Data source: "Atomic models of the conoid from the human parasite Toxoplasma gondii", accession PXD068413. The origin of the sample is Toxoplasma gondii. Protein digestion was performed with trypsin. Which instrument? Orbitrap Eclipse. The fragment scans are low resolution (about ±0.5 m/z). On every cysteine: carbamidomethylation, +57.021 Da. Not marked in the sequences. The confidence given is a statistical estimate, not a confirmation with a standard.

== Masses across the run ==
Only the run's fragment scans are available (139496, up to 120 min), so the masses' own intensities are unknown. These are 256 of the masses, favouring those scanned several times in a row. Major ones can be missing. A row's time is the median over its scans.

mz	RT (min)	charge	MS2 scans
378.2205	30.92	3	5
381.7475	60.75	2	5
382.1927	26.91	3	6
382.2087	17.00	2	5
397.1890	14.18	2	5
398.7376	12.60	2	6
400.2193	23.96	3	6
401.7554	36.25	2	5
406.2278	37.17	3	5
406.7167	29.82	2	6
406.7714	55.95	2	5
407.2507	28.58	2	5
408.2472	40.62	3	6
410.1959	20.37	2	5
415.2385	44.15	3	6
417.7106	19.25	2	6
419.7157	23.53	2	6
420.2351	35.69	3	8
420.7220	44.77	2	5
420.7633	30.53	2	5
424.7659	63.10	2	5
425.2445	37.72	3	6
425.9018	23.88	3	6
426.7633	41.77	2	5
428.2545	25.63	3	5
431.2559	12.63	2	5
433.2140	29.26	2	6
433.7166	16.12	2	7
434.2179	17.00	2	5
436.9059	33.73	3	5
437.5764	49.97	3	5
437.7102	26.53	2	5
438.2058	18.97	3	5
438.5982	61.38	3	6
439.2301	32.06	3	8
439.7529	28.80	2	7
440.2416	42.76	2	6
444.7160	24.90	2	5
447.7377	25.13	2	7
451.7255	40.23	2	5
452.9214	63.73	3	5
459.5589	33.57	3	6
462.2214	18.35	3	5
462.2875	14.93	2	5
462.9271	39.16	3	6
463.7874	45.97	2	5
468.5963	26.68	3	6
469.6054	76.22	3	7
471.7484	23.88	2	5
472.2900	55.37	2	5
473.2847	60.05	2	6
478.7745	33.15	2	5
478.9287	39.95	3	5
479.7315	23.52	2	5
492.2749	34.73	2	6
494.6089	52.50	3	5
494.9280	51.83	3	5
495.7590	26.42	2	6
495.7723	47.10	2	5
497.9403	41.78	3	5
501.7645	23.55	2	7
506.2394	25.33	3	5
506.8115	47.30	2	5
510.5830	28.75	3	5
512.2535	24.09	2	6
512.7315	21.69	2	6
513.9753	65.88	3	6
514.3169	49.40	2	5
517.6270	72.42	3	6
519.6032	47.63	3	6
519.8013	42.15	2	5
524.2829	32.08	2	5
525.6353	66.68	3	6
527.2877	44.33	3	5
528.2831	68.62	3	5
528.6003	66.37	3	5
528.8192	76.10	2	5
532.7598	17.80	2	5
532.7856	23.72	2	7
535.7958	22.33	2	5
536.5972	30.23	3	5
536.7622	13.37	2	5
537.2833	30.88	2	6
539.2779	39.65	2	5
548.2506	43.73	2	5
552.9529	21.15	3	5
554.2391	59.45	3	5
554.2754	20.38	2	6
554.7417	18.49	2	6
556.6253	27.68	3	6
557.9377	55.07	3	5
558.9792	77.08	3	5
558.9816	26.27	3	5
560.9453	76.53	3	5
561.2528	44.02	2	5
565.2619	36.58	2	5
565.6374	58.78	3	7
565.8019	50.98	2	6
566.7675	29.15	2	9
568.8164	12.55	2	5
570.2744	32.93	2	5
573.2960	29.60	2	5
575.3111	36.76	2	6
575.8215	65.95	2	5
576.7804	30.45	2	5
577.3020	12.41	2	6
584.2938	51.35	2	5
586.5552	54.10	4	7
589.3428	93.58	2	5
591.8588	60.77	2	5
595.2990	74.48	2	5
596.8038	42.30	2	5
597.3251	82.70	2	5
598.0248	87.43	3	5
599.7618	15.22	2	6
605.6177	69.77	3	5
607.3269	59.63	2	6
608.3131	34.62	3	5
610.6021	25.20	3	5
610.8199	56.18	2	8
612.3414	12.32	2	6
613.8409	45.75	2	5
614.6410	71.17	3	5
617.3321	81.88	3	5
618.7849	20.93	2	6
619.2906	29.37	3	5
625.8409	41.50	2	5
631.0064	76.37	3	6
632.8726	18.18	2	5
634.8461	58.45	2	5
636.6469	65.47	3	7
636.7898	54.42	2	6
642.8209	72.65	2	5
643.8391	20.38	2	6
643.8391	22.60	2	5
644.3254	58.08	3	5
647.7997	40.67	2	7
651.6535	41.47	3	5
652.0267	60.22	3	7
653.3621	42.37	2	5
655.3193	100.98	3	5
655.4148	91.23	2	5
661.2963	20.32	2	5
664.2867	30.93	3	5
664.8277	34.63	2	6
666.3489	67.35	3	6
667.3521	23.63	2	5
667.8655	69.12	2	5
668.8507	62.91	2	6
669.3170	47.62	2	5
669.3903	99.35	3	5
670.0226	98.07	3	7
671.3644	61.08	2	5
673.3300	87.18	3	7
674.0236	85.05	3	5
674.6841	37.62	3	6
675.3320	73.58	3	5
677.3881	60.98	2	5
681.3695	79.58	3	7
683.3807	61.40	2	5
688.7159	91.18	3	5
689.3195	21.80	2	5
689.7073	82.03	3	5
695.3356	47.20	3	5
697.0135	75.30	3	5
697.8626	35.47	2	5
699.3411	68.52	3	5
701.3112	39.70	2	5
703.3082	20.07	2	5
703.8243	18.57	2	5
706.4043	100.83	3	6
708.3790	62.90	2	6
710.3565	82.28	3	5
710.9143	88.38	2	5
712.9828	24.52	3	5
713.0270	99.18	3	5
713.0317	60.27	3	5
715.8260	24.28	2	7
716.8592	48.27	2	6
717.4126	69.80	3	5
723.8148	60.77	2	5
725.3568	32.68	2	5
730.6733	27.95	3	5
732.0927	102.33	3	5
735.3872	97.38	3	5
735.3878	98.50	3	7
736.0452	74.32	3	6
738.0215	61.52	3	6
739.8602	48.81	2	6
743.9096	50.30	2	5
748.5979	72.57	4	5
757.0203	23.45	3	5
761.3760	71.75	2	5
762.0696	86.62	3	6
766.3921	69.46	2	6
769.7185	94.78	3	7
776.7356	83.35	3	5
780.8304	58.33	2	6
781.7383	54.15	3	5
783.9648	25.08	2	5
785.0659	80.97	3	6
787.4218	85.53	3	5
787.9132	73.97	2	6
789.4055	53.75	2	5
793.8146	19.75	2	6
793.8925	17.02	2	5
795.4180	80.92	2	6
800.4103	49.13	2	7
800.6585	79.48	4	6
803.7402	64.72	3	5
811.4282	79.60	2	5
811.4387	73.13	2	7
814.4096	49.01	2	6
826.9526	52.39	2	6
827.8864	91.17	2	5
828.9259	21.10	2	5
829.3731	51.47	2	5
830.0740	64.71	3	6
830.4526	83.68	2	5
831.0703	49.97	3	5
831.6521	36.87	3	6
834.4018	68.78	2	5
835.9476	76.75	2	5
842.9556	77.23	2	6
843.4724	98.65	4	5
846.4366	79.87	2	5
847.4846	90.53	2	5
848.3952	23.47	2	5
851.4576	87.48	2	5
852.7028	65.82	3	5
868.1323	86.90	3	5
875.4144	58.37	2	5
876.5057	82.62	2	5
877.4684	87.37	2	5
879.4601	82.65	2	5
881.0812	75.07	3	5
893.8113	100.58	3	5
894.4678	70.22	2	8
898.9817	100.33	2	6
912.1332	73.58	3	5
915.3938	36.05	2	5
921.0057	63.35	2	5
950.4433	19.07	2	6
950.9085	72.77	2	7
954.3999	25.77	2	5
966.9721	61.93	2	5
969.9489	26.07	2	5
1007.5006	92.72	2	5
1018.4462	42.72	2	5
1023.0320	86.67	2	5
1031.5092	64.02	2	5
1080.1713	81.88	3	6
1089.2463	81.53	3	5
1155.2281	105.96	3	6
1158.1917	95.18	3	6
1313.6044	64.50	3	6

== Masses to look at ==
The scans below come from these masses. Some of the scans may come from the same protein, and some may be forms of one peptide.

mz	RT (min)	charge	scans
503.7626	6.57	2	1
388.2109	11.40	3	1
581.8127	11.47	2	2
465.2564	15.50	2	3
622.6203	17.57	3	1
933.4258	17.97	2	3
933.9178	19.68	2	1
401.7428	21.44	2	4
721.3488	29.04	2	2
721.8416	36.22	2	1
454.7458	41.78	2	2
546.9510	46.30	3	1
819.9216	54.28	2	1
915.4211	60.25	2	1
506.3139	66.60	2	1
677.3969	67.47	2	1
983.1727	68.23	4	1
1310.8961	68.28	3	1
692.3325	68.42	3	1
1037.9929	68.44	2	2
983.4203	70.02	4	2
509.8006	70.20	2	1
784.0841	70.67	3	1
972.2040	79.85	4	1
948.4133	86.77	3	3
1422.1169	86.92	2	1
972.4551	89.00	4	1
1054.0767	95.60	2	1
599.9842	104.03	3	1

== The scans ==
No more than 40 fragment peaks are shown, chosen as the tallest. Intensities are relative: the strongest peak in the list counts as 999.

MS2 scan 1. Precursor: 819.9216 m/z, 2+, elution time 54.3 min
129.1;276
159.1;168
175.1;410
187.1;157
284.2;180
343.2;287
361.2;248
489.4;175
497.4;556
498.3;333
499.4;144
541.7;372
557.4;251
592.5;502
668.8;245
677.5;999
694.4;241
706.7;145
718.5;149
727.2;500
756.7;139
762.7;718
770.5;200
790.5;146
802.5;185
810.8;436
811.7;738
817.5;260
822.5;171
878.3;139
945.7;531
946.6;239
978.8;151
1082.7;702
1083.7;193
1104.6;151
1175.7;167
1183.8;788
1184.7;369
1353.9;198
Possible identities:
1. N[Deamidated]AVGITHQNTLQWR 98%
Protein: Micronemal protein 1 (MIC1, O00834)
Explained peaks: y1 = 175.1 | y2 = 361.2 | y3 = 489.4 | y6 = 817.5 | y7 = 945.7 | y8 = 1082.7 | y8 2+ = 541.7 | y9 = 1183.8 | y9 2+ = 592.5 | y11 = 1353.9 | y11 2+ = 677.5 | y12 2+ = 727.2 | y13 2+ = 762.7 | b2 = 187.1 | b4 = 343.2 | b6 = 557.4 | b7 = 694.4 | b8 = 822.5 | parent-H2O 2+ = 810.8 | y7 isotope = 946.6 | y8 isotope = 1083.7 | y9 isotope = 1184.7

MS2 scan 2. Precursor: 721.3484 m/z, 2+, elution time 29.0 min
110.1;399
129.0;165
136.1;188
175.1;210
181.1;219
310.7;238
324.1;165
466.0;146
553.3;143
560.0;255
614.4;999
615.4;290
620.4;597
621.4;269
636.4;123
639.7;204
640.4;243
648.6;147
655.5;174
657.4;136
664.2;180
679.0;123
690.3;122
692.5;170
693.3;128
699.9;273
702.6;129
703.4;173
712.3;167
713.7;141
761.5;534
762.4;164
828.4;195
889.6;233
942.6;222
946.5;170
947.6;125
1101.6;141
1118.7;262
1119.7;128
Possible identities:
1. YCNDKFPGTIAR 99%
Protein: Micronemal protein 1 (MIC1, O00834)
Explained peaks: y1 = 175.1 | y6 = 614.4 | y7 = 761.5 | y8 = 889.6 | y10 = 1118.7 | y10 2+ = 560.0 | b2 = 324.1 | b4 = 553.3 | b6 = 828.4 | y10-NH3 = 1101.6 | b5-NH3 = 664.2 | parent-H2O 2+ = 712.3 | y6 isotope = 615.4 | y7 isotope = 762.4 | y10 isotope = 1119.7

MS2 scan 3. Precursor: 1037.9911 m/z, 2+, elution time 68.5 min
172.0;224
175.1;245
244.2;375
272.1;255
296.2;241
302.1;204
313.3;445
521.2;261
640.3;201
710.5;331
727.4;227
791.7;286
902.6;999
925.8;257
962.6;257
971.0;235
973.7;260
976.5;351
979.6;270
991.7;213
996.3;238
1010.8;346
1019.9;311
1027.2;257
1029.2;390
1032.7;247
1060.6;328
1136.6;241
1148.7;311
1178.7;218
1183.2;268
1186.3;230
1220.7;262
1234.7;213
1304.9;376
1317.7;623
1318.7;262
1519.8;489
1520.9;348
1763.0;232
Possible identities:
1. QAIGSVDSPCSEVEVCLPK 90%
Protein: Micronemal protein 1 (MIC1, O00834)
Explained peaks: y2 = 244.2 | y8 = 973.7 | y9 = 1060.6 | y10 = 1220.7 | y11 = 1317.7 | y13 = 1519.8 | y16 = 1763.0 | b3 = 313.3 | y6-H2O = 727.4 | b3-NH3 = 296.2 | parent-H2O 2+ = 1029.2 | y11 isotope = 1318.7 | y13 isotope = 1520.9

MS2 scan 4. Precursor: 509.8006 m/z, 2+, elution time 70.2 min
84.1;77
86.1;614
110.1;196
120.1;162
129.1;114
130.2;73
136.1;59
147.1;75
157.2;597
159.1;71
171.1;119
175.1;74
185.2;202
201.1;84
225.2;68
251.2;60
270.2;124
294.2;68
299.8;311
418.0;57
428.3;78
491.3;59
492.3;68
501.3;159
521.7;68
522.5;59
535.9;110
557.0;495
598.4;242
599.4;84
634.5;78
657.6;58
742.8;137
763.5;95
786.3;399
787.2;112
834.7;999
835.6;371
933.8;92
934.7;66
Possible identities:
1. AIAELNIFK 99%
Protein: Rhoptry kinase family protein ROP31 (ROP31, A0A125YXR7)
Explained peaks: y1 = 147.1 | y2 = 294.2 | y5 = 634.5 | y6 = 763.5 | y7 = 834.7 | y7 2+ = 418.0 | b2 = 185.2 | y1-H2O = 129.1 | a2 = 157.2 | immonium L/I = 86.1 | immonium F = 120.1 | y7 isotope = 835.6

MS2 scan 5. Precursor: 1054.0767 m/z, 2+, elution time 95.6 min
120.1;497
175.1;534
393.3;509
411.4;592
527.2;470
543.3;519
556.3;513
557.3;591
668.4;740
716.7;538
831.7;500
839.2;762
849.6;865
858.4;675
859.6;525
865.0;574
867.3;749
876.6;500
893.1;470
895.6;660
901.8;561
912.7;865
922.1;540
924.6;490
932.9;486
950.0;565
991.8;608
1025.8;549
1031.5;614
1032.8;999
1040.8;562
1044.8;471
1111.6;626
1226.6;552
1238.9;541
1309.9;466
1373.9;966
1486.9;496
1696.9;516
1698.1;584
Possible identities:
1. LPLSPLLFDASSSPAPLPER 90%
Protein: IgA-specific metalloendopeptidase (TGRH88_046550, A0A7J6K189)
Explained peaks: y1 = 175.1 | y10 = 1040.8 | y11 = 1111.6 | y11 2+ = 556.3 | y12 = 1226.6 | y13 = 1373.9 | y14 = 1486.9 | y16 = 1696.9 | b4 = 411.4 | b4-H2O = 393.3 | b7-H2O = 716.7 | parent-H2O 2+ = 1044.8 | immonium F = 120.1 | y16 isotope = 1698.1

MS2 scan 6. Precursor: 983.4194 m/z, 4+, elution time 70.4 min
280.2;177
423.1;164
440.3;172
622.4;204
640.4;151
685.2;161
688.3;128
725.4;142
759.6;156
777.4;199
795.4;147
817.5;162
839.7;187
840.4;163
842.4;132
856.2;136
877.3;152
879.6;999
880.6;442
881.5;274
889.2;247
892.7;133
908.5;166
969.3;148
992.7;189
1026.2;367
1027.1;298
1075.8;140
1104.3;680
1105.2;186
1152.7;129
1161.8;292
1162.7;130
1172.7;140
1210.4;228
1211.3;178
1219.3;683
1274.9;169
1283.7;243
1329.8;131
Possible identities:
1. CFDTASLLESNQENN[Deamidated]GVNCVDDCGHTIPCPGGVHR 30%
2. CFDTASLLESNQENNGVN[Deamidated]CVDDCGHTIPCPGGVHR 15%
Protein: Micronemal protein 1 (MIC1, O00834), if the peptide is right
Explained peaks for the leading candidate: y6 = 622.4 | y8 = 879.6 | y8 2+ = 440.3 | y9 = 992.7 | y15 2+ = 839.7 | y16 2+ = 889.2 | y17 2+ = 969.3 | y18 2+ = 1026.2 | y19 2+ = 1075.8 | y20 2+ = 1104.3 | y21 2+ = 1161.8 | y23 3+ = 856.2 | b3 = 423.1 | b7 = 795.4 | b8 = 908.5 | y21-H2O 2+ = 1152.7 | b7-H2O = 777.4 | a2 = 280.2 | y8 isotope = 880.6

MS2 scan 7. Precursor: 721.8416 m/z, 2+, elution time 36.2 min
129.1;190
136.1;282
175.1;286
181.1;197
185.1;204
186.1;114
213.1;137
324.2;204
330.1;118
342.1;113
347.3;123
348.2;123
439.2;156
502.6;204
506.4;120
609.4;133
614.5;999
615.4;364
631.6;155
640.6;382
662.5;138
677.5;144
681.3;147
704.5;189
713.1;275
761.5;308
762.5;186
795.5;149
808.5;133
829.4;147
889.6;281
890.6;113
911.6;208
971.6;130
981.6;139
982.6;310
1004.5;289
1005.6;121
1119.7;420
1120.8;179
Against scan 2, this peptide measures about 0.99 Da heavier. The peaks in common include scan 2's b2, y1, y6, y7 and y8.
Possible identities:
1. YCN[Deamidated]DKFPGTIAR 98%
Protein: Micronemal protein 1 (MIC1, O00834)
Explained peaks: y1 = 175.1 | y6 = 614.5 | y7 = 761.5 | y8 = 889.6 | y9 = 1004.5 | y10 = 1119.7 | y11 2+ = 640.6 | b2 = 324.2 | b3 = 439.2 | b6 = 829.4 | y11-H2O 2+ = 631.6 | parent-H2O 2+ = 713.1 | y6 isotope = 615.4 | y7 isotope = 762.5 | y8 isotope = 890.6 | y9 isotope = 1005.6 | y10 isotope = 1120.8

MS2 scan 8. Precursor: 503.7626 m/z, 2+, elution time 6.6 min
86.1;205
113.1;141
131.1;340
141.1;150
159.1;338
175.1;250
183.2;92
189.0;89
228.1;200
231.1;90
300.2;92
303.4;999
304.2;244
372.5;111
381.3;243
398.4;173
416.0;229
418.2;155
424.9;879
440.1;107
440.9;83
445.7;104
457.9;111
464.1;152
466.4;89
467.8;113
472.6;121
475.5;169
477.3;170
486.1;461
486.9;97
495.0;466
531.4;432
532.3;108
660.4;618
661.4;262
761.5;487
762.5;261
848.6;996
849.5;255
Possible identities:
1. GTSTELDKR 99%
Protein: Micronemal protein 1 (MIC1, O00834)
Explained peaks: y1 = 175.1 | y2 = 303.4 | y3 = 418.2 | y4 = 531.4 | y5 = 660.4 | y6 = 761.5 | y6 2+ = 381.3 | y7 = 848.6 | y7 2+ = 424.9 | y8 2+ = 475.5 | b2 = 159.1 | b2-H2O = 141.1 | b3-H2O = 228.1 | a2 = 131.1 | parent-H2O 2+ = 495.0 | immonium L/I = 86.1 | y4 isotope = 532.3 | y5 isotope = 661.4 | y6 isotope = 762.5 | y7 isotope = 849.5

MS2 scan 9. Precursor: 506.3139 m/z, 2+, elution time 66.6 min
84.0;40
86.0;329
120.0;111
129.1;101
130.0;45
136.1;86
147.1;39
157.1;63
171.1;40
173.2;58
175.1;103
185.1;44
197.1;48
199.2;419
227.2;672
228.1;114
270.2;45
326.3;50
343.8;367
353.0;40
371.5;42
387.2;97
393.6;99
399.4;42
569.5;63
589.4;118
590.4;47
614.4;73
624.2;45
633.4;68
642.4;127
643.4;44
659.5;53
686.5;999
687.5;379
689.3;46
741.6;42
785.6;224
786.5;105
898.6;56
Possible identities:
1. LLVPSDVLR 99%
Protein: Rhoptry kinase family protein ROP31 (ROP31, A0A125YXR7)
Explained peaks: y1 = 175.1 | y3 = 387.2 | y5 = 589.4 | y6 = 686.5 | y6 2+ = 343.8 | y7 = 785.6 | y7 2+ = 393.6 | y8 = 898.6 | b2 = 227.2 | b3 = 326.3 | y1-H2O = 157.1 | y2-H2O = 270.2 | a2 = 199.2 | y5 isotope = 590.4 | y6 isotope = 687.5 | y7 isotope = 786.5

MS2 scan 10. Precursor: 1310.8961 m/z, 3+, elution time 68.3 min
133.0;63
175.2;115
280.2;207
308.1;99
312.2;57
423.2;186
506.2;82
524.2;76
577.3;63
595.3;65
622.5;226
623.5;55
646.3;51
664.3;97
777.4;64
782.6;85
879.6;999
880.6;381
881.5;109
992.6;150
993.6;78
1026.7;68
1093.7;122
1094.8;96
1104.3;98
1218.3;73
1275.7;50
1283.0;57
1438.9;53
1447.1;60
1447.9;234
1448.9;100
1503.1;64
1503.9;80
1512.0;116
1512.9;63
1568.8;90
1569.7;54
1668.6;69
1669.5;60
Possible identities:
1. CFDTASLLESNQENNGVNCVDDCGHTIPCPGGVHR as its M+1 isotope 70%
2. CFDTASLLESNQENN[Deamidated]GVNCVDDCGHTIPCPGGVHR 20%
3. CFDTASLLESNQENNGVN[Deamidated]CVDDCGHTIPCPGGVHR 5%
Protein: Micronemal protein 1 (MIC1, O00834)
Explained peaks for the leading candidate: y1 = 175.2 | y2 = 312.2 | y6 = 622.5 | y7 = 782.6 | y8 = 879.6 | y9 = 992.6 | y10 = 1093.7 | y13 = 1447.9 | y17 3+ = 646.3 | y20 2+ = 1104.3 | y22 2+ = 1218.3 | y23 2+ = 1283.0 | y26 2+ = 1447.1 | y27 2+ = 1512.0 | y30 2+ = 1668.6 | b2 = 308.1 | b3 = 423.2 | b4 = 524.2 | b5 = 595.3 | b4-H2O = 506.2 | b5-H2O = 577.3 | b6-H2O = 664.3 | b7-H2O = 777.4 | a1 = 133.0 | a2 = 280.2 | y6 isotope = 623.5 | y8 isotope = 880.6 | y9 isotope = 993.6 | y10 isotope = 1094.8 | y13 isotope = 1448.9

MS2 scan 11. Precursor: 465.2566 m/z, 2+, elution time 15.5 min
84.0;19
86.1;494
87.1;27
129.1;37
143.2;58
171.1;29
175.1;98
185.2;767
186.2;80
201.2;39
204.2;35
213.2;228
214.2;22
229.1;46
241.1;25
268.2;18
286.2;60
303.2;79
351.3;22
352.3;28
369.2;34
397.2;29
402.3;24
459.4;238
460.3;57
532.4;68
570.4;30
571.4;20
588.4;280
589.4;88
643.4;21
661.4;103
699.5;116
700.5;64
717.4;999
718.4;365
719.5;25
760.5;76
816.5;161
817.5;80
Possible identities:
1. LVEEGVQR 99%
Protein: Micronemal protein 1 (MIC1, O00834)
Explained peaks: y1 = 175.1 | y2 = 303.2 | y3 = 402.3 | y4 = 459.4 | y5 = 588.4 | y6 = 717.4 | y7 = 816.5 | b2 = 213.2 | y2-NH3 = 286.2 | y5-H2O = 570.4 | y6-H2O = 699.5 | a2 = 185.2 | y4 isotope = 460.3 | y5 isotope = 589.4 | y6 isotope = 718.4 | y7 isotope = 817.5

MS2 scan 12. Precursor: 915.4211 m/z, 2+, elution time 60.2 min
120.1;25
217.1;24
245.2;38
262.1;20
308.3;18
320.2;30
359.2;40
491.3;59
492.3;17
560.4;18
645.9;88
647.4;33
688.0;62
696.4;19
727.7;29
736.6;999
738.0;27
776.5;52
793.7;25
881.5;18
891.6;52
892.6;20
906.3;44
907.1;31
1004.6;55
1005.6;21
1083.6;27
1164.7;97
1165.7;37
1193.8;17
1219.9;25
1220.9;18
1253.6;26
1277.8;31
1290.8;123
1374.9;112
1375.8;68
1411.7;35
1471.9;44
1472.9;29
Possible identities:
1. DENPPLCLDESGQISR 99%
Protein: Micronemal protein 1 (MIC1, O00834)
Explained peaks: y5 = 560.4 | y6 = 647.4 | y7 = 776.5 | y8 = 891.6 | y9 = 1004.6 | y10 = 1164.7 | y11 = 1277.8 | y12 = 1374.9 | y12 2+ = 688.0 | y13 = 1471.9 | y13 2+ = 736.6 | y14 2+ = 793.7 | b2 = 245.2 | b3 = 359.2 | y13-H2O 2+ = 727.7 | b11-NH3 = 1253.6 | a2 = 217.1 | y8 isotope = 892.6 | y9 isotope = 1005.6 | y12 isotope = 1375.8 | y13 isotope = 1472.9

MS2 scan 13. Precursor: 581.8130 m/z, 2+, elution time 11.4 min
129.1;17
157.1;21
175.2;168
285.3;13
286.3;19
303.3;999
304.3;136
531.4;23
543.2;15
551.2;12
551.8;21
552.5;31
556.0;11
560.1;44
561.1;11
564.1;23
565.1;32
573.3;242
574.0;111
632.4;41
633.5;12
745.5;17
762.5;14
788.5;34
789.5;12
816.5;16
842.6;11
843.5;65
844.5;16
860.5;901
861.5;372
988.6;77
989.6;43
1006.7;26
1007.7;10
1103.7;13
Against scan 8, the neutral mass is about 156.10 Da heavier. The peaks in common include scan 8's y1, y2 and y4.
Possible identities:
1. RGTSTELDKR 99%
Protein: Micronemal protein 1 (MIC1, O00834)
Explained peaks: y1 = 175.2 | y2 = 303.3 | y4 = 531.4 | y9 = 1006.7 | b6 = 632.4 | b7 = 745.5 | b8 = 860.5 | y1-H2O = 157.1 | y2-H2O = 285.3 | b8-NH3 = 843.5 | b6 isotope = 633.5 | b8-NH3 isotope = 844.5 | b8 isotope = 861.5 | y9 isotope = 1007.7

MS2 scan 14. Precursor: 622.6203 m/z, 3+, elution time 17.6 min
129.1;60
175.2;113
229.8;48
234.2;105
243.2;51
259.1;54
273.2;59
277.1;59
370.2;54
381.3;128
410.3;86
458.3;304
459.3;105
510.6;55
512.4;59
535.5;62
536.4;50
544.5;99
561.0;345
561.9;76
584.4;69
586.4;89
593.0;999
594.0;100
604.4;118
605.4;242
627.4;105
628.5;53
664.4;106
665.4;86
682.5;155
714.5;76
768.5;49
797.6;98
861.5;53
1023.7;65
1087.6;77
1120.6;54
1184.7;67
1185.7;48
Possible identities:
1. TGGGPPSQPPEM[Oxidation]QQPADR 99%
Protein: Micronemal protein 1 (MIC1, O00834)
Explained peaks: y1 = 175.2 | y4 = 458.3 | y4 2+ = 229.8 | y5 = 586.4 | y6 = 714.5 | y7 = 861.5 | y9 = 1087.6 | y9 2+ = 544.5 | y10 = 1184.7 | y10 2+ = 593.0 | y14 2+ = 797.6 | b5 = 370.2 | b6 2+ = 234.2 | b8 = 682.5 | y9-H2O 2+ = 535.5 | b8-H2O = 664.4 | b9-H2O 2+ = 381.3 | y4 isotope = 459.3 | y10 isotope = 1185.7

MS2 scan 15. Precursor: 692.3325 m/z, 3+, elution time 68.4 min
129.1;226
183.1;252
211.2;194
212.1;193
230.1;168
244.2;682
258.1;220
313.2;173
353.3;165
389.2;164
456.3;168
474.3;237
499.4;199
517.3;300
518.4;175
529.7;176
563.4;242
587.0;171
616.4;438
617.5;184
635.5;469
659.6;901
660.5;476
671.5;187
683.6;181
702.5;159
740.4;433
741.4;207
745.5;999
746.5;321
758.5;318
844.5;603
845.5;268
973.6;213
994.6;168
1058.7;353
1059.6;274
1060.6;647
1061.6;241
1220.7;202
Same neutral mass as scan 3, in a different charge state and at about the same time. Shared peaks include that scan's b3, y2, y8, y9 and y10.
Possible identities:
1. QAIGSVDSPCSEVEVCLPK 99%
Protein: Micronemal protein 1 (MIC1, O00834)
Explained peaks: y2 = 244.2 | y4 = 517.3 | y5 = 616.4 | y6 = 745.5 | y7 = 844.5 | y8 = 973.6 | y9 = 1060.6 | y10 = 1220.7 | y11 2+ = 659.6 | b3 = 313.2 | b7 = 671.5 | b8 = 758.5 | b2-NH3 = 183.1 | b4-NH3 = 353.3 | b8-H2O = 740.4 | y4-H2O or b10-H2O 2+ = 499.4 | y5 isotope = 617.5 | y6 isotope = 746.5 | y7 isotope = 845.5 | y9 isotope = 1061.6

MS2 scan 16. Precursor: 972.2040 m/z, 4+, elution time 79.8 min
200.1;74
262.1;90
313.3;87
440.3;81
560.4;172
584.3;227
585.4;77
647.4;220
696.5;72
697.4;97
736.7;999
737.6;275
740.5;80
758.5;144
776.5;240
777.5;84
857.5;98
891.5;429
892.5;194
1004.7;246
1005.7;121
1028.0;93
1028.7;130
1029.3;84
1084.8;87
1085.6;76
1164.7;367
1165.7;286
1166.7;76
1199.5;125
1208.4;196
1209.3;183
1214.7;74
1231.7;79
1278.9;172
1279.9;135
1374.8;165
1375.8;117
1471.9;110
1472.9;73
Compared with scan 12, this peptide measures about 2055.96 Da heavier. Shared peaks include that scan's y5, y6, y7, y8, y9, y12, y13 and y13 2+.
Possible identities:
1. QAIGSVDSPCSEVEVCLPKDENPPLCLDESGQISR 99%
Protein: Micronemal protein 1 (MIC1, O00834)
Explained peaks: y2 = 262.1 | y5 = 560.4 | y6 = 647.4 | y7 = 776.5 | y8 = 891.5 | y9 = 1004.7 | y12 = 1374.8 | y13 = 1471.9 | y13 2+ = 736.7 | y18 2+ = 1028.0 | y19 2+ = 1084.8 | y22 2+ = 1278.9 | b2 = 200.1 | b3 = 313.3 | b8 = 758.5 | b12 = 1231.7 | b19 2+ = 1029.3 | b22 2+ = 1208.4 | b5-NH3 = 440.3 | b8-H2O = 740.5 | y20 2+ or y10 = 1164.7 | y7 isotope = 777.5 | y8 isotope = 892.5 | y9 isotope = 1005.7 | y12 isotope = 1375.8 | y13 isotope = 1472.9

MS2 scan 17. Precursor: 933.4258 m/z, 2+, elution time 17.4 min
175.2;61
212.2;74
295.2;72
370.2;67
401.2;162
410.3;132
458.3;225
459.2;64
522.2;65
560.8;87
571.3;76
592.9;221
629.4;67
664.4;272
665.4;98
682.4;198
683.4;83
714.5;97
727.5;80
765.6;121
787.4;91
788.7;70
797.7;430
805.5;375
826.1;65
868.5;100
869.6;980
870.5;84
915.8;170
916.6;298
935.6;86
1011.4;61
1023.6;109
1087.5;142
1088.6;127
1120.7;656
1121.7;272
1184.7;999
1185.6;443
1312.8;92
The same neutral mass as scan 14, in a different charge state and at about the same time. The peaks in common include scan 14's b8, y1, y4, y6, y9, y10, y10 2+ and y14 2+.
Possible identities:
1. TGGGPPSQPPEM[Oxidation]QQPADR 99%
Protein: Micronemal protein 1 (MIC1, O00834)
Explained peaks: y1 = 175.2 | y4 = 458.3 | y6 = 714.5 | y9 = 1087.5 | y10 = 1184.7 | y10 2+ = 592.9 | y11 = 1312.8 | y14 2+ = 797.7 | y15 2+ = 826.1 | b5 = 370.2 | b8 = 682.4 | b8-H2O = 664.4 | y4 isotope = 459.2 | b8 isotope = 683.4 | y10 isotope = 1185.6

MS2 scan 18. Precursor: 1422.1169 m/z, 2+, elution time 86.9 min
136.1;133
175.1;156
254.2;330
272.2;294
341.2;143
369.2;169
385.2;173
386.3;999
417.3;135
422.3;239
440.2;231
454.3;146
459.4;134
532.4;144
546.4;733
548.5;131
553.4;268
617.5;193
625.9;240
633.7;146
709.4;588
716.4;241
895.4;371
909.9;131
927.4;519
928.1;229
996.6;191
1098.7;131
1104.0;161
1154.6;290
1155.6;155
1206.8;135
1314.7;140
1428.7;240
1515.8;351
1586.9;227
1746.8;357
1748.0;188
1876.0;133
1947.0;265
Possible identities:
1. ASLLYSVYAECASNCGTTWYCPGGR 99%
Protein: Micronemal protein 1 (MIC1, O00834)
Explained peaks: y1 = 175.1 | y4 = 386.3 | y5 = 546.4 | y6 = 709.4 | y7 = 895.4 | y8 = 996.6 | y10 = 1154.6 | y11 = 1314.7 | y12 = 1428.7 | y13 = 1515.8 | y14 = 1586.9 | y15 = 1746.8 | y16 = 1876.0 | y17 = 1947.0 | b3 = 272.2 | b4 = 385.2 | b5 = 548.5 | y4-NH3 = 369.2 | b3-H2O = 254.2 | b6-H2O = 617.5 | b7-H2O = 716.4 | immonium Y = 136.1 | y10 isotope = 1155.6 | y15 isotope = 1748.0

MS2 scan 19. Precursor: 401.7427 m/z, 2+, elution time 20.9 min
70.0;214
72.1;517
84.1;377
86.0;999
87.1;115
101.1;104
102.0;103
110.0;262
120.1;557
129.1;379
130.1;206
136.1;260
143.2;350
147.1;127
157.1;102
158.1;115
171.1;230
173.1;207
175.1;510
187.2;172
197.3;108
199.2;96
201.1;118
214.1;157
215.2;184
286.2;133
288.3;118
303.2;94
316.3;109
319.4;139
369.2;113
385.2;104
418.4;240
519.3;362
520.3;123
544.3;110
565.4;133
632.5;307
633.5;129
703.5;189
Possible identities:
1. VALTVSGR 95%
Protein: Ribosome biogenesis protein nep1, putative (TGME49_313980, A0A125YNS7)
Explained peaks: y1 = 175.1 | y3 = 319.4 | y4 = 418.4 | y5 = 519.3 | y6 = 632.5 | y7 = 703.5 | b2 = 171.1 | b4 = 385.2 | y1-H2O = 157.1 | y1-NH3 = 158.1 | y2-H2O = 214.1 | y2-NH3 = 215.2 | a2 = 143.2 | immonium L/I = 86.0 | y5 isotope = 520.3 | y6 isotope = 633.5

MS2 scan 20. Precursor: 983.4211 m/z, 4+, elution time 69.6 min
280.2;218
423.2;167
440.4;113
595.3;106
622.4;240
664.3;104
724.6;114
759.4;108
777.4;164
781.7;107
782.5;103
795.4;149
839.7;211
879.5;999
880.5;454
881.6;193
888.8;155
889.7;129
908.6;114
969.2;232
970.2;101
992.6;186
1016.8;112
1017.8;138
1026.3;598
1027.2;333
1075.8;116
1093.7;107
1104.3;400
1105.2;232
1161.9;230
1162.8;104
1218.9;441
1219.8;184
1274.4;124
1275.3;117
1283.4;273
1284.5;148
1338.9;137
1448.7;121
Possible identities:
1. CFDTASLLESNQENN[Deamidated]GVNCVDDCGHTIPCPGGVHR 50%
2. CFDTASLLESNQENNGVN[Deamidated]CVDDCGHTIPCPGGVHR 35%
3. CFDTASLLESNQEN[Deamidated]NGVNCVDDCGHTIPCPGGVHR 5%
Protein: Micronemal protein 1 (MIC1, O00834)
Explained peaks for the leading candidate: y6 = 622.4 | y7 = 782.5 | y8 = 879.5 | y8 2+ = 440.4 | y9 = 992.6 | y10 = 1093.7 | y13 2+ = 724.6 | y15 2+ = 839.7 | y17 2+ = 969.2 | y18 2+ = 1026.3 | y19 2+ = 1075.8 | y20 2+ = 1104.3 | y21 2+ = 1161.9 | y22 2+ = 1218.9 | y23 2+ = 1283.4 | b3 = 423.2 | b5 = 595.3 | b7 = 795.4 | b8 = 908.6 | b6-H2O = 664.3 | b7-H2O = 777.4 | a2 = 280.2 | y8 isotope = 880.5

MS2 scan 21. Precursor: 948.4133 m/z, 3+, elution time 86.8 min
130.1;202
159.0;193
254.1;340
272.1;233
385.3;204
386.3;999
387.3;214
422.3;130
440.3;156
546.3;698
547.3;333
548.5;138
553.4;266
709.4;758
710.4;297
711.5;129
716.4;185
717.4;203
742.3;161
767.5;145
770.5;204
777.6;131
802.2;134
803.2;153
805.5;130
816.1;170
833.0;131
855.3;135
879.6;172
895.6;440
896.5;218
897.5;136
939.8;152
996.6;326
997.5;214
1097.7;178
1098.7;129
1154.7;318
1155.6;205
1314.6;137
Same neutral mass as scan 18, at another charge and at about the same time. The peaks in common include that scan's b4, y4, y5, y6, y7, y8, y10 and y11.
Possible identities:
1. ASLLYSVYAECASNCGTTWYCPGGR 99%
Protein: Micronemal protein 1 (MIC1, O00834)
Explained peaks: y4 = 386.3 | y5 = 546.3 | y6 = 709.4 | y7 = 895.6 | y8 = 996.6 | y10 = 1154.7 | y11 = 1314.6 | b4 = 385.3 | b3-H2O = 254.1 | b8-H2O = 879.6 | b3 or y3-NH3 = 272.1 | y9 or b10 = 1097.7 | y4 isotope = 387.3 | y5 isotope = 547.3 | y6 isotope = 710.4 | y7 isotope = 896.5 | y8 isotope = 997.5 | y10 isotope = 1155.6

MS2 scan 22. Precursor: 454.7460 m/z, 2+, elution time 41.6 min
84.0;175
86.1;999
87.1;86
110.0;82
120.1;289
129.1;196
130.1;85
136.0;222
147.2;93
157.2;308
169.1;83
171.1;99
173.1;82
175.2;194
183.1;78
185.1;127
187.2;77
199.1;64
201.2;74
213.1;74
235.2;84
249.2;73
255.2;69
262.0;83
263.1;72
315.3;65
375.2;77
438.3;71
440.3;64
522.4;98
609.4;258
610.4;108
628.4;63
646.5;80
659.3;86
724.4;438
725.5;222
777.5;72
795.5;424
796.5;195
Possible identities:
1. LADSFLSR 99%
Protein: TFIIS N-terminal domain-containing protein (TGME49_269710, S8EY76)
Explained peaks: y1 = 175.2 | y3 = 375.2 | y4 = 522.4 | y4 2+ = 262.0 | y5 = 609.4 | y6 = 724.4 | y7 = 795.5 | b2 = 185.1 | y7-H2O = 777.5 | a2 = 157.2 | immonium F = 120.1 | y5 isotope = 610.4 | y6 isotope = 725.5 | y7 isotope = 796.5

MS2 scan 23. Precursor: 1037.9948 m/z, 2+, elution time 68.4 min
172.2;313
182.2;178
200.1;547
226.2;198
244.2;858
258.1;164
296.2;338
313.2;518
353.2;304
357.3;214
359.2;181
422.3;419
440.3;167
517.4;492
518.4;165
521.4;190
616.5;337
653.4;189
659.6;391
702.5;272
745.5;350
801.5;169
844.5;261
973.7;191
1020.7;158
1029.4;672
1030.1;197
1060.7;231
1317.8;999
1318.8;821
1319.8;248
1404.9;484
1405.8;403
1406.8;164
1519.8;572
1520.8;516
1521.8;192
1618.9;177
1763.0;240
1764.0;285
Same neutral mass as scan 15, at another charge and at about the same time. The peaks in common include that scan's y2, y4, y5, y6, y7, y8, y9 and y11 2+.
Possible identities:
1. QAIGSVDSPCSEVEVCLPK 99%
Protein: Micronemal protein 1 (MIC1, O00834)
Explained peaks: y2 = 244.2 | y3 = 357.3 | y4 = 517.4 | y5 = 616.5 | y6 = 745.5 | y7 = 844.5 | y8 = 973.7 | y9 = 1060.7 | y11 = 1317.8 | y11 2+ = 659.6 | y12 = 1404.9 | y13 = 1519.8 | y14 = 1618.9 | y16 = 1763.0 | b2 = 200.1 | b3 = 313.2 | y2-H2O = 226.2 | b2-H2O = 182.2 | b3-NH3 = 296.2 | b4-NH3 = 353.2 | b5-NH3 = 440.3 | b7-H2O = 653.4 | a2 = 172.2 | parent-H2O 2+ = 1029.4 | y4 isotope = 518.4 | y11 isotope = 1318.8 | y12 isotope = 1405.8 | y13 isotope = 1520.8 | y16 isotope = 1764.0

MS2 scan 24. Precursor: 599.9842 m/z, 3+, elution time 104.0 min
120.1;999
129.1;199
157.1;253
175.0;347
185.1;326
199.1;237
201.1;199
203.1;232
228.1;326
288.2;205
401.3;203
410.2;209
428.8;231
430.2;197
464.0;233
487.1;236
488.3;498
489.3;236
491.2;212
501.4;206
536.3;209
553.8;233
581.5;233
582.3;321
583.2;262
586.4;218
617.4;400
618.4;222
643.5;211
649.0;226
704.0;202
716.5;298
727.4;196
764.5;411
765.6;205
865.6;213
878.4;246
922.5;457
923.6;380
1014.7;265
Possible identities:
1. QFRERSETEYALLR 40%
2. QAAAAANEVIEATLQAAR 5%
Explained peaks for the leading candidate: y1 = 175.0 | y2 = 288.2 | y3 = 401.3 | y3 2+ = 201.1 | y6 = 764.5 | y7 = 865.6 | b9 2+ = 582.3 | y1-H2O = 157.1 | y5-H2O = 617.4 | immonium F = 120.1 | y6 isotope = 765.6

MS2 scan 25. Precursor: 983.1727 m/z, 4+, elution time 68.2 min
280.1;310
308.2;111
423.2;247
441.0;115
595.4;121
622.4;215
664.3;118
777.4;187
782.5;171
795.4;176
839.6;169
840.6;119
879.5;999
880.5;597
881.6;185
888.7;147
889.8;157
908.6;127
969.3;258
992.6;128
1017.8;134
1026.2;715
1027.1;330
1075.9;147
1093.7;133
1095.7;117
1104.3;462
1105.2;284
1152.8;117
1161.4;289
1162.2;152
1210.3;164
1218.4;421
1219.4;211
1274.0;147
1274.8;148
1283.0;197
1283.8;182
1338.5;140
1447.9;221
Possible identities:
1. CFDTASLLESNQENNGVNCVDDCGHTIPCPGGVHR 99%
Protein: Micronemal protein 1 (MIC1, O00834)
Explained peaks: y6 = 622.4 | y7 = 782.5 | y8 = 879.5 | y9 = 992.6 | y10 = 1093.7 | y15 2+ = 839.6 | y17 2+ = 969.3 | y18 2+ = 1026.2 | y19 2+ = 1075.9 | y20 2+ = 1104.3 | y21 2+ = 1161.4 | y22 2+ = 1218.4 | y23 2+ = 1283.0 | b2 = 308.2 | b3 = 423.2 | b5 = 595.4 | b7 = 795.4 | b8 = 908.6 | b6-H2O = 664.3 | b7-H2O = 777.4 | a2 = 280.1 | y8 isotope = 880.5

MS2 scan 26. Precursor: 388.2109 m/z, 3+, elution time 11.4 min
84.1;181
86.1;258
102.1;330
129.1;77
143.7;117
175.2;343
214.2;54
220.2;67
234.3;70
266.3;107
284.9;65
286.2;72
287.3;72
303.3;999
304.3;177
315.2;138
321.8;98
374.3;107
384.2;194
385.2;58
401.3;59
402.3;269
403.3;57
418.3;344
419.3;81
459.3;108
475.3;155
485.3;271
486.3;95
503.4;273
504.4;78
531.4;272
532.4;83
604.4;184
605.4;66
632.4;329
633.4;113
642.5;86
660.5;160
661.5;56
The same neutral mass as scan 13, at another charge and at about the same time. Recurring here: scan 13's b6, y1, y2 and y4.
Possible identities:
1. RGTSTELDKR 99%
Protein: Micronemal protein 1 (MIC1, O00834)
Explained peaks: y1 = 175.2 | y2 = 303.3 | y3 = 418.3 | y4 = 531.4 | y4 2+ = 266.3 | y5 = 660.5 | y8 2+ = 475.3 | b2 = 214.2 | b3 = 315.2 | b4 = 402.3 | b5 = 503.4 | b6 = 632.4 | y2-NH3 = 286.2 | y3-NH3 = 401.3 | y5-H2O = 642.5 | y5-H2O 2+ = 321.8 | b4-H2O = 384.2 | b5-H2O = 485.3 | a1 = 129.1 | a3 = 287.3 | a4 = 374.3 | immonium L/I = 86.1 | b4 isotope = 403.3 | y3 isotope = 419.3 | b5-H2O isotope = 486.3 | b5 isotope = 504.4 | y4 isotope = 532.4 | b6 isotope = 633.4 | y5 isotope = 661.5

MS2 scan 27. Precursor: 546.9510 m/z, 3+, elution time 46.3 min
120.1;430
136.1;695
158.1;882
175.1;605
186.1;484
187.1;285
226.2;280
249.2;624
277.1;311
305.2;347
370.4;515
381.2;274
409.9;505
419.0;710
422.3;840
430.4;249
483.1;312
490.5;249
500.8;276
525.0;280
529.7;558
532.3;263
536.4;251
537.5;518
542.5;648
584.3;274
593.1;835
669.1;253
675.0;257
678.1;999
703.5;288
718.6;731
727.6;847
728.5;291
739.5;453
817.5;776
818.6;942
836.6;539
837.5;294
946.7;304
Possible identities:
1. NAVGITHQNTLEWR 99%
Protein: Micronemal protein 1 (MIC1, O00834) (or a close relative)
Explained peaks: y1 = 175.1 | y3 = 490.5 | y6 = 818.6 | y6 2+ = 409.9 | y7 = 946.7 | y8 2+ = 542.5 | y9 2+ = 593.1 | y11 2+ = 678.1 | y12 2+ = 727.6 | b2 = 186.1 | y11-H2O 2+ = 669.1 | a2 = 158.1

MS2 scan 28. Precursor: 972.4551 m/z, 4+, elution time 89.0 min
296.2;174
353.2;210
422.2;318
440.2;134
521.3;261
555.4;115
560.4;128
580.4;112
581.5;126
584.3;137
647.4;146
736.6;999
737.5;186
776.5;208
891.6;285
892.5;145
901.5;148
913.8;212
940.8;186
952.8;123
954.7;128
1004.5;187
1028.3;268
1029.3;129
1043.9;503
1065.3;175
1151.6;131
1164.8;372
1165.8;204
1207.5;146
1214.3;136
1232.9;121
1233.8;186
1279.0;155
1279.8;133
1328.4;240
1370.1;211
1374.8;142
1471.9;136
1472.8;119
Possible identities:
1. QAIGSVDSPCSEVEVCLPKDENPPLCLDESGQISR as its M+1 isotope 85%
Protein: Micronemal protein 1 (MIC1, O00834)
Explained peaks: y5 = 560.4 | y6 = 647.4 | y7 = 776.5 | y8 = 891.6 | y9 = 1004.5 | y12 = 1374.8 | y13 = 1471.9 | y13 2+ = 736.6 | y18 2+ = 1028.3 | y20 2+ = 1164.8 | y21 2+ = 1214.3 | y22 2+ = 1279.0 | y23 2+ = 1328.4 | y27 3+ = 1043.9 | b3-NH3 = 296.2 | b5-NH3 = 440.2 | y8 isotope = 892.5 | y13 isotope = 1472.8

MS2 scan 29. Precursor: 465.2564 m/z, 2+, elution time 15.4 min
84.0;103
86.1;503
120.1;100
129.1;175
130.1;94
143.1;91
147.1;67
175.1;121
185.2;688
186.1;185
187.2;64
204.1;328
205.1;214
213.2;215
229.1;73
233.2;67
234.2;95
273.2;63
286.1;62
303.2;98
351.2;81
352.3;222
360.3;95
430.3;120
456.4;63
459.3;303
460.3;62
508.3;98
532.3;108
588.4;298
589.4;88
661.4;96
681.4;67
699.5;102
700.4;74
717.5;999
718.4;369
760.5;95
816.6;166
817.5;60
Same precursor as scan 11 and at about the same time. Recurring here: scan 11's b2, y1, y2, y4, y5, y6 and y7.
Possible identities:
1. LVEEGVQR 99%
Protein: Micronemal protein 1 (MIC1, O00834)
Explained peaks: y1 = 175.1 | y2 = 303.2 | y4 = 459.3 | y5 = 588.4 | y6 = 717.5 | y7 = 816.6 | b2 = 213.2 | a2 = 185.2 | parent-H2O 2+ = 456.4 | y4 isotope = 460.3 | y5 isotope = 589.4 | y6 isotope = 718.4 | y7 isotope = 817.5

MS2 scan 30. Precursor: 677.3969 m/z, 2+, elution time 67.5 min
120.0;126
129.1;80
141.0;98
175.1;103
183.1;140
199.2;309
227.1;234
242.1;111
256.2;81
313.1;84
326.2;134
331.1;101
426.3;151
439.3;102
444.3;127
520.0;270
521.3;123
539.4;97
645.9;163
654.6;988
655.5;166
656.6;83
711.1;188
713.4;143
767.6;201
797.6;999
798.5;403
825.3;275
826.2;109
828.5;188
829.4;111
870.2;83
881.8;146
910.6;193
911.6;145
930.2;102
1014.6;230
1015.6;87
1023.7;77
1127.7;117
Possible identities:
1. STAALLPAAAAGLAR 90%
Protein: IgA-specific metalloendopeptidase (TGRH88_046550, A0A7J6K189)
Explained peaks: y1 = 175.1 | y9 = 797.6 | y10 = 910.6 | y11 = 1023.7 | b4 = 331.1 | b5 = 444.3 | b7 = 654.6 | b3-H2O = 242.1 | b4-H2O = 313.1 | b5-H2O = 426.3 | b6-H2O = 539.4 | b7 isotope = 655.5 | y9 isotope = 798.5 | y10 isotope = 911.6

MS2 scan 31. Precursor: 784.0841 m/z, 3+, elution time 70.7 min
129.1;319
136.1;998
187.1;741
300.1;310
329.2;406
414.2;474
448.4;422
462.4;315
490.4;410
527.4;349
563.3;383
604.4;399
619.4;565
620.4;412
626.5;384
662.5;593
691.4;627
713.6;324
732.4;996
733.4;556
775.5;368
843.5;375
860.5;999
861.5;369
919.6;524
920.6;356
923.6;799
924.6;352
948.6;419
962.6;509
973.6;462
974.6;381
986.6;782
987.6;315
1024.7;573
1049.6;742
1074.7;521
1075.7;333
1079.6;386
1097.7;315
Possible identities:
1. DREASQLSVPAVSSPLSPTVPGR 90%
Protein: TFIIS N-terminal domain-containing protein (TGME49_269710, S8EY76)
Explained peaks: y3 = 329.2 | y6 = 626.5 | y7 = 713.6 | y9 = 923.6 | y11 = 1097.7 | y15 2+ = 732.4 | b9 = 986.6 | y9 isotope = 924.6 | b9 isotope = 987.6

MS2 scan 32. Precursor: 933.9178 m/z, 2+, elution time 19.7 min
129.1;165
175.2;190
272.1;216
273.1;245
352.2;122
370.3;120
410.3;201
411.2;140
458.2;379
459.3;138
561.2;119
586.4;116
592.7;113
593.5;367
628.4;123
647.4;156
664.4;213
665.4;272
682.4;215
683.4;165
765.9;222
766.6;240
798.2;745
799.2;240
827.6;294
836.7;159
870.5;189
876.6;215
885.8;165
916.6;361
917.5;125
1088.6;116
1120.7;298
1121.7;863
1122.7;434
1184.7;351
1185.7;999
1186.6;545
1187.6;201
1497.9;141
Against scan 14, this peptide measures about 0.98 Da heavier. The peaks in common include that scan's b5, b8, y1, y4, y5 and y10 2+.
Possible identities:
1. TGGGPPSQPPEM[Oxidation]Q[Deamidated]QPADR 70%
2. TGGGPPSQPPEM[Oxidation]QQ[Deamidated]PADR 10%
3. TGGGPPSQ[Deamidated]PPEM[Oxidation]QQPADR 5%
Protein: Micronemal protein 1 (MIC1, O00834)
Explained peaks for the leading candidate: y1 = 175.2 | y4 = 458.2 | y5 = 586.4 | y9 = 1088.6 | y10 = 1185.7 | y10 2+ = 593.5 | y13 = 1497.9 | y14 2+ = 798.2 | b4 = 273.1 | b5 = 370.3 | b8 = 682.4 | b10 = 876.6 | y2-H2O = 272.1 | b5-H2O = 352.2 | b8-H2O = 664.4 | b8-NH3 = 665.4 | y4 isotope = 459.3 | y10 isotope = 1186.6

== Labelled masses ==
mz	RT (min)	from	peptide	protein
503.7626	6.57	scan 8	GTSTELDKR	MIC1
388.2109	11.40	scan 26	RGTSTELDKR	MIC1
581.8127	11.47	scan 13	RGTSTELDKR	MIC1
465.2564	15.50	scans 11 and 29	LVEEGVQR	MIC1
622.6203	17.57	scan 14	TGGGPPSQPPEM[Oxidation]QQPADR	MIC1
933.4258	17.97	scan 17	TGGGPPSQPPEM[Oxidation]QQPADR	MIC1
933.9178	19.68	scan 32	TGGGPPSQPPEM[Oxidation]Q[Deamidated]QPADR (site uncertain)	MIC1
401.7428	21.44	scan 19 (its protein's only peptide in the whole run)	VALTVSGR	Ribosome biogenesis protein nep1, putative (A0A125YNS7) (rests on one peptide)
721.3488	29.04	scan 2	YCNDKFPGTIAR	MIC1
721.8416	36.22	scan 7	YCN[Deamidated]DKFPGTIAR	MIC1
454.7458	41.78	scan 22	LADSFLSR	TFIIS N-terminal domain-containing protein (S8EY76)
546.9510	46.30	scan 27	NAVGITHQNTLEWR	MIC1 (or a close relative)
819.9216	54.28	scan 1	N[Deamidated]AVGITHQNTLQWR	MIC1
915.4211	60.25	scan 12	DENPPLCLDESGQISR	MIC1
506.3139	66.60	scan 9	LLVPSDVLR	ROP31
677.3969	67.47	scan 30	STAALLPAAAAGLAR	IgA-specific metalloendopeptidase (A0A7J6K189)
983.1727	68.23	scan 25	CFDTASLLESNQENNGVNCVDDCGHTIPCPGGVHR	MIC1
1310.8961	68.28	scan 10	CFDTASLLESNQENNGVNCVDDCGHTIPCPGGVHR as its M+1 isotope (uncertain)	MIC1
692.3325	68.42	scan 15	QAIGSVDSPCSEVEVCLPK	MIC1
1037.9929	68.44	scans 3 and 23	QAIGSVDSPCSEVEVCLPK	MIC1
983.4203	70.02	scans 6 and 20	CFDTASLLESNQENN[Deamidated]GVNCVDDCGHTIPCPGGVHR (site uncertain)	MIC1
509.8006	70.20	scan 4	AIAELNIFK	ROP31
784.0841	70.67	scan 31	DREASQLSVPAVSSPLSPTVPGR	TFIIS N-terminal domain-containing protein (S8EY76)
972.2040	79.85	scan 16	QAIGSVDSPCSEVEVCLPKDENPPLCLDESGQISR	MIC1
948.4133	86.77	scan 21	ASLLYSVYAECASNCGTTWYCPGGR	MIC1
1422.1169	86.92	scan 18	ASLLYSVYAECASNCGTTWYCPGGR	MIC1
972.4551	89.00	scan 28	QAIGSVDSPCSEVEVCLPKDENPPLCLDESGQISR as its M+1 isotope	MIC1
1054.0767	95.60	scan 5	LPLSPLLFDASSSPAPLPER	IgA-specific metalloendopeptidase (A0A7J6K189)
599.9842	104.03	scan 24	QFRERSETEYALLR (only a guess)	-

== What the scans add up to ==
- Scans 1, 2, 3, 7, 8, 10, 11, 12, 13, 14, 15, 16, 17, 18, 20, 21, 23, 25, 26, 27, 28, 29 and 32: 12 peptides of Micronemal protein 1 (MIC1, O00834). These scans cover residues 71-119, 134-141, 153-164, 183-217 and 227-279 of its 456 residues. 1 of the peptides could also come from a close relative. Scan 6 may belong here too.
- Scans 4 and 9: 2 peptides of Rhoptry kinase family protein ROP31 (ROP31, A0A125YXR7). These scans cover residues 300-308 and 513-521 of its 531 residues.
- Scans 5 and 30: 2 peptides of IgA-specific metalloendopeptidase (TGRH88_046550, A0A7J6K189). These scans cover residues 63-82 and 1041-1055 of its 2706 residues.
- Scans 22 and 31: 2 peptides of TFIIS N-terminal domain-containing protein (TGME49_269710, S8EY76). These scans cover residues 177-199 and 1131-1138 of its 1612 residues.